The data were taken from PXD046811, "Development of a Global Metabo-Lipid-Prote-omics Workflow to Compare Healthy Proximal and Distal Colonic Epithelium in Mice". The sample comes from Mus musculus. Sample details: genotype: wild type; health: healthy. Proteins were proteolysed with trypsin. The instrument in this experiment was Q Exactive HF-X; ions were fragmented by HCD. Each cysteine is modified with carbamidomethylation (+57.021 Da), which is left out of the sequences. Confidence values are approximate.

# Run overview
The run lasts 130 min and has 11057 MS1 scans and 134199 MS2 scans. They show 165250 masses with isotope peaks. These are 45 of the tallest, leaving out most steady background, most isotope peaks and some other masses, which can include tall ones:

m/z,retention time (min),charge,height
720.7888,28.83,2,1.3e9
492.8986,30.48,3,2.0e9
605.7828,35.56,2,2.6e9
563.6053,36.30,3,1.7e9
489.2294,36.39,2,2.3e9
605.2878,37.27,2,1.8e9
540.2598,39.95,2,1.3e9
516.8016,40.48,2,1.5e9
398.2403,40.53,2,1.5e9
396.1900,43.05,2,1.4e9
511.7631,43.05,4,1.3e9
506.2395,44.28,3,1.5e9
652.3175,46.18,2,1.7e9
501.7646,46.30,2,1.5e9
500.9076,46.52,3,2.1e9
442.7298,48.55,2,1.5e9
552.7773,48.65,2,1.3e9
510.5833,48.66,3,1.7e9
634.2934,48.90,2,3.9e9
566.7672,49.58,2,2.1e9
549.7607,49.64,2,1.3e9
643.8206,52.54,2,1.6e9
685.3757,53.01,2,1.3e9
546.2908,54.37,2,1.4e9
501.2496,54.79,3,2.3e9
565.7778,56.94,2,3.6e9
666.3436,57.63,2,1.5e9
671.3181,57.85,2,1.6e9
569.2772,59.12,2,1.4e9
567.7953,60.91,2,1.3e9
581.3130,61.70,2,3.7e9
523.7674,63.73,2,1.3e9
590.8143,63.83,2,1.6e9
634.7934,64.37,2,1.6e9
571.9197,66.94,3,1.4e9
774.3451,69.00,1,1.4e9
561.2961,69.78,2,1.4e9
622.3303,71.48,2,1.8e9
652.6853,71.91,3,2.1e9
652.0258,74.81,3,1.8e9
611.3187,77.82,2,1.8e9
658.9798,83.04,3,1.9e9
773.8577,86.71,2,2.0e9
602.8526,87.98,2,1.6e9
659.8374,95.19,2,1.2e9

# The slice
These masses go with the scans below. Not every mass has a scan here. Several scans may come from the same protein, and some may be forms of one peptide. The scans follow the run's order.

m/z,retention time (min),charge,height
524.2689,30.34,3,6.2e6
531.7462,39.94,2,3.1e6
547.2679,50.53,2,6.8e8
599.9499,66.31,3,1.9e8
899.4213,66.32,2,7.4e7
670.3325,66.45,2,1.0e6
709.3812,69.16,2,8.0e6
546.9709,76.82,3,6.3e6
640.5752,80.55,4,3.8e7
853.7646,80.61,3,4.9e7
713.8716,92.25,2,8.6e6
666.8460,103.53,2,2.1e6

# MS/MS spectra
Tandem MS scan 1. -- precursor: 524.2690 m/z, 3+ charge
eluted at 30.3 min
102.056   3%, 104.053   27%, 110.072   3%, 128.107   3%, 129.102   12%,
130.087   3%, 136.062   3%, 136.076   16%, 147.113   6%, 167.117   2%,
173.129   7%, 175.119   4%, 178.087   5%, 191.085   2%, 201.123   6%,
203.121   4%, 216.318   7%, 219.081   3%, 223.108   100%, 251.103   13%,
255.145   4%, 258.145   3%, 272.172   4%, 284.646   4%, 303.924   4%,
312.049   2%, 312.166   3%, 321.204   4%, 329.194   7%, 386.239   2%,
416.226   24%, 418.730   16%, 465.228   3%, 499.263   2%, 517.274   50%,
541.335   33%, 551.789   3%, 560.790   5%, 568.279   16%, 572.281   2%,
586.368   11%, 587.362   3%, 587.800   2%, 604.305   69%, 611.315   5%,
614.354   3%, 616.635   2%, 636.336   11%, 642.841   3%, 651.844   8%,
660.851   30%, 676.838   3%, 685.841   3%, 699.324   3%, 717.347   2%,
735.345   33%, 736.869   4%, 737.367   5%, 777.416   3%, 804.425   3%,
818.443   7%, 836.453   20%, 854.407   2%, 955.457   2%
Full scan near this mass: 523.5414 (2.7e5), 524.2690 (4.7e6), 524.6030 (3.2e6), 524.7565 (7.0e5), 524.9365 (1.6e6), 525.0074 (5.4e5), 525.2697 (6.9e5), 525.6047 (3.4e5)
ID: VTQ[Deamidated]KSYKMSTSGPR [0.35]
Source protein: Keratin, type II cytoskeletal 8 (Krt8, P11679) (or a close relative), if the peptide is right
Peak labels: 104.053 [M immonium]; 136.076 [Y immonium]; 173.129 [a2]; 175.119 [y1]; 191.085 [internal MS-CO]; 201.123 [b2]; 219.081 [internal MS]; 223.108 [internal SY-CO]; 251.103 [internal SY]; 255.145 [y2-NH3]; 258.145 [internal Q[Deamidated]K]; 272.172 [y2]; 312.166 [y3-NH3]; 329.194 [y3]; 416.226 [y4]; 418.730 [b7 2+]; 499.263 [y5-H2O]; 517.274 [y5]; 604.305 [y6]; 676.838 [y12-H2O 2+]; 685.841 [y12 2+]; 735.345 [y7]; 818.443 [b7-H2O]; 836.453 [b7]

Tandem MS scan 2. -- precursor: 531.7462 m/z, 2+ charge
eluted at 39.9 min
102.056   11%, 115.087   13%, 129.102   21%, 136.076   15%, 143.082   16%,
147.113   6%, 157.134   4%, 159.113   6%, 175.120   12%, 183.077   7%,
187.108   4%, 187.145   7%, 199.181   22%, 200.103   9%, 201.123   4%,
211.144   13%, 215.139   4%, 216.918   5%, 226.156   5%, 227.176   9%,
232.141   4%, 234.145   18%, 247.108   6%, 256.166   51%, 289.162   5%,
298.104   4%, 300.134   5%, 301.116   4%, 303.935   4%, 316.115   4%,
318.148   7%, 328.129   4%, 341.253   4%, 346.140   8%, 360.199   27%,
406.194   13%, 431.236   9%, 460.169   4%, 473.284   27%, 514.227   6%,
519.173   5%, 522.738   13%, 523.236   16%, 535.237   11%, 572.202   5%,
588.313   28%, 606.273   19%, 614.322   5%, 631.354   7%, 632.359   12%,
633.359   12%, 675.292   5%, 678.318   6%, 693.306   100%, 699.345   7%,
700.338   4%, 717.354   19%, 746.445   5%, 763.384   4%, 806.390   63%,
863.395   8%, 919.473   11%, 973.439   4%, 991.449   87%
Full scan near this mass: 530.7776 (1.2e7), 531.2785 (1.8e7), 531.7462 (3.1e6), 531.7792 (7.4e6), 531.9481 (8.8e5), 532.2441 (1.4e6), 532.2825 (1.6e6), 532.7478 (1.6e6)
ID: AQ[Ammonia-loss]YEDIANR [0.40]
Source protein: Keratin, type II cytoskeletal 8 (Krt8, P11679) (or a close relative), if the peptide is right
Peak labels: 102.056 [E immonium]; 136.076 [Y immonium]; 175.120 [y1]; 183.077 [b2]; 289.162 [y2]; 318.148 [a3]; 328.129 [b3-H2O]; 346.140 [b3]; 360.199 [y3]; 473.284 [y4]; 519.173 [internal Q[Ammonia-loss]YED]; 522.738 [prec-H2O 2+]; 523.236 [prec-NH3 2+]; 572.202 [b5-H2O]; 588.313 [y5]; 699.345 [y6-H2O]; 717.354 [y6]; 863.395 [y7-NH3]; 973.439 [y8-H2O]; 991.449 [y8]

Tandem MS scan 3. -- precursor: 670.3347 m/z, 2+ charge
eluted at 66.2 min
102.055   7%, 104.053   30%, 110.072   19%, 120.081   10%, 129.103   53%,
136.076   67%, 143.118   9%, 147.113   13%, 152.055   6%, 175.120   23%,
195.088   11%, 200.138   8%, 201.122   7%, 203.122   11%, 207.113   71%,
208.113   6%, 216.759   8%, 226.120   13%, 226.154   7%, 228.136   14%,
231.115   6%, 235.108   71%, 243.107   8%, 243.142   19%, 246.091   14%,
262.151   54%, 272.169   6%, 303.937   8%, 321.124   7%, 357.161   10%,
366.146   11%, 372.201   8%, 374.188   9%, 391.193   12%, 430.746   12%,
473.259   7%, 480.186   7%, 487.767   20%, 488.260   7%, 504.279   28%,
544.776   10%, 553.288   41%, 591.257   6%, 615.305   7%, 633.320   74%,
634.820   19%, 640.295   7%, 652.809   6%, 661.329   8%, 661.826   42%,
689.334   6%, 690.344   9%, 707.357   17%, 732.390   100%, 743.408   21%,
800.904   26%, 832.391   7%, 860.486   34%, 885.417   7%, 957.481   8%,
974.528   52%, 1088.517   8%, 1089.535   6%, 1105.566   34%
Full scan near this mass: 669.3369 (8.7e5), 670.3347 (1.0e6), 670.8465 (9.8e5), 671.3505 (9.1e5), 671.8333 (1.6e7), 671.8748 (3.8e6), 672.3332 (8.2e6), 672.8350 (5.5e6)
ID: AYMNKVELESR [0.99]
Source protein: Keratin, type II cytoskeletal 8 (Krt8, P11679) (or a close relative)
Peak labels: 102.055 [E immonium]; 104.053 [M immonium]; 136.076 [Y immonium]; 175.120 [y1]; 207.113 [a2]; 235.108 [b2]; 246.091 [internal MN]; 262.151 [y2]; 366.146 [b3]; 374.188 [internal MNK]; 391.193 [y3]; 430.746 [y7 2+]; 487.767 [y8 2+]; 504.279 [y4]; 544.776 [y9-NH3 2+]; 553.288 [y9 2+]; 591.257 [b5-NH3]; 615.305 [y5-H2O]; 633.320 [y5]; 634.820 [y10 2+]; 661.329 [prec-H2O 2+]; 661.826 [prec-NH3 2+]; 707.357 [b6]; 732.390 [y6]; 860.486 [y7]; 974.528 [y8]; 1105.566 [y9]

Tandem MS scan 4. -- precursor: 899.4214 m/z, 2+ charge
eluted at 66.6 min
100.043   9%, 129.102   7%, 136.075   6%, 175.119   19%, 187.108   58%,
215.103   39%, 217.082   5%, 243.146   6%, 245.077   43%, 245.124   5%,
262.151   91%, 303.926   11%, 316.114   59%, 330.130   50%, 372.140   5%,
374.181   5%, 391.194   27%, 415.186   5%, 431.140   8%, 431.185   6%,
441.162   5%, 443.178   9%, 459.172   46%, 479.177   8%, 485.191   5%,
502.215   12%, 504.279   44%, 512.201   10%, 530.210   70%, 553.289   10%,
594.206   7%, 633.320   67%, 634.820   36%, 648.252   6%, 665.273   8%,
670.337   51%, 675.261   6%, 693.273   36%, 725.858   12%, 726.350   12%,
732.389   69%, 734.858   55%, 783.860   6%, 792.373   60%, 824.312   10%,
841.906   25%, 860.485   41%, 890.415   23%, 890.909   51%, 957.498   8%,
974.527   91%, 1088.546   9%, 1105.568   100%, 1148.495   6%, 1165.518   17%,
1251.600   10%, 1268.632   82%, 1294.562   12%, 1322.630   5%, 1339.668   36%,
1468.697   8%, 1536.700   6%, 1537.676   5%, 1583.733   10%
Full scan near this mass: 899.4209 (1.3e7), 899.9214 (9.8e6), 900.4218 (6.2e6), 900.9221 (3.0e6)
Compared with scan 3, the neutral mass is about 458.17 Da heavier. Recurring here: scan 3's y4, y5, y6, y7, y8, y9, y9 2+ and y10 2+. Shifted by that mass: scan 3's b2 to 693.273 (b6 here), b3 to 824.312 (b7 here), b6 to 1165.518 (b10 here).
ID: DVDEAYMNKVELESR [0.99]
Source protein: Keratin, type II cytoskeletal 8 (Krt8, P11679) (or a close relative)
Peak labels: 136.075 [Y immonium]; 175.119 [y1]; 187.108 [a2]; 215.103 [b2]; 217.082 [internal ES]; 243.146 [internal NK]; 245.077 [internal DE]; 245.124 [y2-NH3]; 262.151 [y2]; 316.114 [internal DEA]; 330.130 [b3]; 391.194 [y3]; 415.186 [internal VDEA]; 441.162 [b4-H2O]; 459.172 [b4]; 479.177 [internal DEAY]; 502.215 [a5]; 504.279 [y4]; 512.201 [b5-H2O]; 530.210 [b5]; 553.289 [y9 2+]; 633.320 [y5]; 634.820 [y10 2+]; 665.273 [a6]; 670.337 [y11 2+]; 675.261 [b6-H2O]; 693.273 [b6]; 725.858 [y12-H2O 2+]; 726.350 [y12-NH3 2+]; 732.389 [y6]; 734.858 [y12 2+]; 783.860 [y13-NH3 2+]; 792.373 [y13 2+]; 824.312 [b7]; 841.906 [y14 2+]; 860.485 [y7]; 890.415 [prec-H2O 2+]; 890.909 [prec-NH3 2+]; 957.498 [y8-NH3]; 974.527 [y8]; 1088.546 [y9-NH3]; 1105.568 [y9]; 1148.495 [b10-NH3]; 1165.518 [b10]; 1251.600 [y10-NH3]; 1268.632 [y10]; 1294.562 [b11]; 1322.630 [y11-NH3]; 1339.668 [y11]; 1536.700 [b13]; 1583.733 [y13]

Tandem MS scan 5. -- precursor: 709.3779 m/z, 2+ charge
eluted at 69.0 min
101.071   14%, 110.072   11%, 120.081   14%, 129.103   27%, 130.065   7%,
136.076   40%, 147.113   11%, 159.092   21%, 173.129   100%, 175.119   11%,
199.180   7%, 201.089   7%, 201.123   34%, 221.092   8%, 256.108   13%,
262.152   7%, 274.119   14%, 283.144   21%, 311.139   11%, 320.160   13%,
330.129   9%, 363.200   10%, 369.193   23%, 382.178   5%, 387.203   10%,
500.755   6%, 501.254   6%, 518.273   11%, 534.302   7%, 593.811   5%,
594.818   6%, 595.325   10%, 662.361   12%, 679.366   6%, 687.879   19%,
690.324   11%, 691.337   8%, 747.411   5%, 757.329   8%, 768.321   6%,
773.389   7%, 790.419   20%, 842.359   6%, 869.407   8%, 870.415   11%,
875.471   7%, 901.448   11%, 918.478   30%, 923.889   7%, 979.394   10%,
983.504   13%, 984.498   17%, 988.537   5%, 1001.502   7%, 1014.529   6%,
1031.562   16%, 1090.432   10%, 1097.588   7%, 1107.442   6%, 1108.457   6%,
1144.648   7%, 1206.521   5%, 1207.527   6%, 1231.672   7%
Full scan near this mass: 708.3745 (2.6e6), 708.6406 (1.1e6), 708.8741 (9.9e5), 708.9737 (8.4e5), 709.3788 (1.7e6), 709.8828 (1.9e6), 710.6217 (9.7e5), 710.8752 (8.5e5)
ID: WSLLQQQK[Carbamyl]TSR [0.90]
Source protein: Keratin, type II cytoskeletal 8 (Krt8, P11679) (or a close relative)
Peak labels: 101.071 [Q immonium]; 159.092 [W immonium]; 175.119 [y1]; 256.108 [b2-H2O]; 262.152 [y2]; 274.119 [b2]; 363.200 [y3]; 369.193 [b3-H2O]; 387.203 [b3]; 534.302 [y4]; 662.361 [y5]; 773.389 [y6-NH3]; 790.419 [y6]; 901.448 [y7-NH3]; 918.478 [y7]; 1014.529 [y8-NH3]; 1031.562 [y8]; 1144.648 [y9]; 1231.672 [y10]

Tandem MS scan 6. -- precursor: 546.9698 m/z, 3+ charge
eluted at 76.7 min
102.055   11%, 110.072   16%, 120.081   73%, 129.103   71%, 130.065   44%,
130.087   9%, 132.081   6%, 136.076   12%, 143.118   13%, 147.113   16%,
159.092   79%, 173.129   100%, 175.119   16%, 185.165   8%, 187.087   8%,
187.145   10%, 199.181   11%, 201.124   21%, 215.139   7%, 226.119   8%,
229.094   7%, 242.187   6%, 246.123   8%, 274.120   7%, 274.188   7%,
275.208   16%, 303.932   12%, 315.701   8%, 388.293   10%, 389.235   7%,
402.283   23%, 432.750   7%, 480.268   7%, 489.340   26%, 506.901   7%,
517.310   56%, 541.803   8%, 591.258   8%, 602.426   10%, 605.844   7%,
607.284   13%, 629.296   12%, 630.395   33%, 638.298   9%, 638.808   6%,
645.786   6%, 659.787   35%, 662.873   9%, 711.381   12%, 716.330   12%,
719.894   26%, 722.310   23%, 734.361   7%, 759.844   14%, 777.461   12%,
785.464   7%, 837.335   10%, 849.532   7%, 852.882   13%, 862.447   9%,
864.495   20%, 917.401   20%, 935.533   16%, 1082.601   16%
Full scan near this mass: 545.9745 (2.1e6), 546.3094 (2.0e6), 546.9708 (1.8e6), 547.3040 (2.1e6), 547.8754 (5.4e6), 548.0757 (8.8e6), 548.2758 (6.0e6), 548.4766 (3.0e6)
ID: SLNNKFASFIDKVR [0.99]
Source protein: Keratin, type II cytoskeletal 8 (Krt8, P11679) (or a close relative)
Peak labels: 120.081 [F immonium]; 173.129 [a2]; 175.119 [y1]; 201.124 [b2]; 229.094 [internal NN]; 274.188 [y2]; 315.701 [y5 2+]; 389.235 [y6 2+]; 402.283 [y3]; 432.750 [y7 2+]; 480.268 [y12 3+]; 517.310 [y4]; 541.803 [y9 2+]; 630.395 [y5]; 662.873 [y11 2+]; 711.381 [y12-NH3 2+]; 719.894 [y12 2+]; 777.461 [y6]; 862.447 [b8]; 864.495 [y7]; 935.533 [y8]; 1082.601 [y9]

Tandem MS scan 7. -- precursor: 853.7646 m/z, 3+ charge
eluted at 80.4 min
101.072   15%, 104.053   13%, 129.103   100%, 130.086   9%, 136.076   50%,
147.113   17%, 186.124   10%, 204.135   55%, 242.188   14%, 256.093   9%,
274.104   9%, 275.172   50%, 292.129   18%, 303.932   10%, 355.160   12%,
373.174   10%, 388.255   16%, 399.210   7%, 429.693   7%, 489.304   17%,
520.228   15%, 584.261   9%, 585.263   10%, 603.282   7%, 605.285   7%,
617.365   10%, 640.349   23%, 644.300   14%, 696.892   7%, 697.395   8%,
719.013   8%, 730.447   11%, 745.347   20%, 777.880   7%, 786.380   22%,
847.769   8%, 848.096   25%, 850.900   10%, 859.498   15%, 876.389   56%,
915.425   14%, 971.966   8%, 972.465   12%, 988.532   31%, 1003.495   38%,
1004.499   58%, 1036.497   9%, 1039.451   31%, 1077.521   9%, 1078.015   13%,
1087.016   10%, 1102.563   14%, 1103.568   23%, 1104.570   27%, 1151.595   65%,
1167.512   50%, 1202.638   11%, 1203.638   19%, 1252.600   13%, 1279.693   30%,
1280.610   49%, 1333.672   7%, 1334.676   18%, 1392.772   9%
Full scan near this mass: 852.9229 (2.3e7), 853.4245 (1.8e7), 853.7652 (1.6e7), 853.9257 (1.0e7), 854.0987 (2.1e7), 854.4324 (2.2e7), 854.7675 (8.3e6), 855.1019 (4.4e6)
ID: SRAEAETMYQIKYEELQTLAGK [0.99]
Source protein: Keratin, type II cytoskeletal 8 (Krt8, P11679) (or a close relative)
Peak labels: 101.072 [Q immonium]; 104.053 [M immonium]; 129.103 [y1-H2O]; 130.086 [y1-NH3]; 136.076 [Y immonium]; 147.113 [y1]; 186.124 [y2-H2O]; 204.135 [y2]; 242.188 [internal IK]; 275.172 [y3]; 292.129 [internal YQ]; 373.174 [b7 2+]; 388.255 [y4]; 429.693 [b8-H2O 2+]; 489.304 [y5]; 520.228 [b9 2+]; 584.261 [b10 2+]; 617.365 [y6]; 640.349 [y11 2+]; 644.300 [b6]; 696.892 [y12 2+]; 697.395 [y12 2+ isotope]; 730.447 [y7]; 745.347 [b7]; 786.380 [b13 2+]; 847.769 [prec-H2O 3+]; 848.096 [prec-NH3 3+]; 850.900 [b14 2+]; 876.389 [b8]; 915.425 [b15 2+]; 971.966 [b16 2+]; 972.465 [b16 2+ isotope]; 988.532 [y9]; 1039.451 [b9]; 1077.521 [b18-H2O 2+]; 1078.015 [b18-NH3 2+]; 1151.595 [y10]; 1167.512 [b10]; 1279.693 [y11]; 1392.772 [y12]

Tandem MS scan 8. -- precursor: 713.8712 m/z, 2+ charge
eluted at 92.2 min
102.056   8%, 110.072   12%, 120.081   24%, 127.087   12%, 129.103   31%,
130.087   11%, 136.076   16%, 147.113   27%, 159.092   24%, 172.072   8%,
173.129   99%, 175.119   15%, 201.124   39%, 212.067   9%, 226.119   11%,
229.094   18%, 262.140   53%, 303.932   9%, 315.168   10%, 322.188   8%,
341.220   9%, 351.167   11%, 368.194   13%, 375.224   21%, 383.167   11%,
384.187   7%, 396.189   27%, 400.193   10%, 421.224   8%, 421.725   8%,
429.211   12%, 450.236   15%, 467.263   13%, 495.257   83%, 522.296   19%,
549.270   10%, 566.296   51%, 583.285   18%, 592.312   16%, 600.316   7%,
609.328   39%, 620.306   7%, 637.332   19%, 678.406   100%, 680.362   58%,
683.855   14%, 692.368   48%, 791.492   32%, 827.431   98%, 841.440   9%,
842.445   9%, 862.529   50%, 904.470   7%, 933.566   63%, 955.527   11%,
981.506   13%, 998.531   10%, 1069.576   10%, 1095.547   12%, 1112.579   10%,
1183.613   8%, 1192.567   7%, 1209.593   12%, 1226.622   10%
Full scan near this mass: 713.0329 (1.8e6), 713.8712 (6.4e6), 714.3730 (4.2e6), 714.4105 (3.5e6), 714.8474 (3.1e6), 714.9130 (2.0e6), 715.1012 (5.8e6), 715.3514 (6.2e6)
ID: SLNNK[Carbamyl]FASFIDK [0.90]
Source protein: Keratin, type II cytoskeletal 8 (Krt8, P11679) (or a close relative)
Peak labels: 120.081 [F immonium]; 129.103 [y1-H2O]; 130.087 [y1-NH3]; 147.113 [y1]; 173.129 [a2]; 201.124 [b2]; 229.094 [internal NN]; 262.140 [y2]; 315.168 [b3]; 375.224 [y3]; 400.193 [internal NNK[Carbamyl]]; 429.211 [b4]; 522.296 [y4]; 583.285 [b5-NH3]; 600.316 [b5]; 609.328 [y5]; 680.362 [y6]; 827.431 [y7]; 981.506 [y8-NH3]; 998.531 [y8]; 1095.547 [y9-NH3]; 1112.579 [y9]; 1209.593 [y10-NH3]; 1226.622 [y10]

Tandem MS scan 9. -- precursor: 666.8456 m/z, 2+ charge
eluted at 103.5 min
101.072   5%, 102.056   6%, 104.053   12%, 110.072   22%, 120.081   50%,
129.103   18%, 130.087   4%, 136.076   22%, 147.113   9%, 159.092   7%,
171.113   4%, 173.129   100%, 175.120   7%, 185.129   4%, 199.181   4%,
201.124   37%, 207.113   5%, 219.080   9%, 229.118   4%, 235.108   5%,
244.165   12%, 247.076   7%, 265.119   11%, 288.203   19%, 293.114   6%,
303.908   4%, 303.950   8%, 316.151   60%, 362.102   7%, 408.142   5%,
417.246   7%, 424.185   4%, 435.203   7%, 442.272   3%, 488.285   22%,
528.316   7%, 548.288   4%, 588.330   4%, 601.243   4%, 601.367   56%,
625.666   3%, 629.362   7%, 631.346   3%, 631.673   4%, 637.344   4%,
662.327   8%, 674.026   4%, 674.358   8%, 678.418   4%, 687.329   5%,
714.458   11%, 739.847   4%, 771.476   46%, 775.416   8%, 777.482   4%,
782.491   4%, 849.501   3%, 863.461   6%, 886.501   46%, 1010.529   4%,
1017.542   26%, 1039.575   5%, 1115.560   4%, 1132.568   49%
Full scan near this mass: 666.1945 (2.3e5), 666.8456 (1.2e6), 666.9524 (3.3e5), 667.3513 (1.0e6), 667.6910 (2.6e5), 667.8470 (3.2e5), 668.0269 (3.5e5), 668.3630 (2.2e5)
ID: SLDMDGIIAE[Methyl]VR [0.50]; SLDMDGIIAEVR[Methyl] [0.25]
The fragments leave the site open.
Source protein: Keratin, type II cytoskeletal 8 (Krt8, P11679) (or a close relative), if the peptide is right
Peak labels, taking the likeliest candidate: 104.053 [M immonium]; 171.113 [internal GI]; 173.129 [a2]; 175.120 [y1]; 185.129 [internal IA]; 201.124 [b2]; 219.080 [internal DM-CO]; 229.118 [internal LD]; 247.076 [internal DM]; 316.151 [b3]; 362.102 [internal DMD]; 417.246 [y3]; 488.285 [y4]; 601.367 [y5]; 714.458 [y6]; 771.476 [y7]; 886.501 [y8]; 1017.542 [y9]; 1132.568 [y10]

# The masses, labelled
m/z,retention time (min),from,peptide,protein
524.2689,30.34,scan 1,VTQ[Deamidated]KSYKMSTSGPR (only a guess),"Krt8 (or a close relative), if the peptide is right"
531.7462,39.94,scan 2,AQ[Ammonia-loss]YEDIANR (only a guess),"Krt8 (or a close relative), if the peptide is right"
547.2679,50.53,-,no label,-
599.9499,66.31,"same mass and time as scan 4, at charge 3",DVDEAYMNKVELESR,Krt8 (or a close relative)
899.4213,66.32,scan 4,DVDEAYMNKVELESR,Krt8 (or a close relative)
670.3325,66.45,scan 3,AYMNKVELESR,Krt8 (or a close relative)
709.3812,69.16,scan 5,WSLLQQQK[Carbamyl]TSR,Krt8 (or a close relative)
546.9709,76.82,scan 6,SLNNKFASFIDKVR,Krt8 (or a close relative)
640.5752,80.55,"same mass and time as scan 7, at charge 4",SRAEAETMYQIKYEELQTLAGK,Krt8 (or a close relative)
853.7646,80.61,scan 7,SRAEAETMYQIKYEELQTLAGK,Krt8 (or a close relative)
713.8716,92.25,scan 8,SLNNK[Carbamyl]FASFIDK,Krt8 (or a close relative)
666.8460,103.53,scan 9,SLDMDGIIAE[Methyl]VR (uncertain),"Krt8 (or a close relative), if the peptide is right"

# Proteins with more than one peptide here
- Scans 3, 4, 5, 6, 7 and 8: 6 peptides of Keratin, type II cytoskeletal 8 (Krt8, P11679). These scans cover residues 103-116, 129-139, 205-219 and 280-301 of its 490 residues. Scans 1, 2 and 9 may belong here too.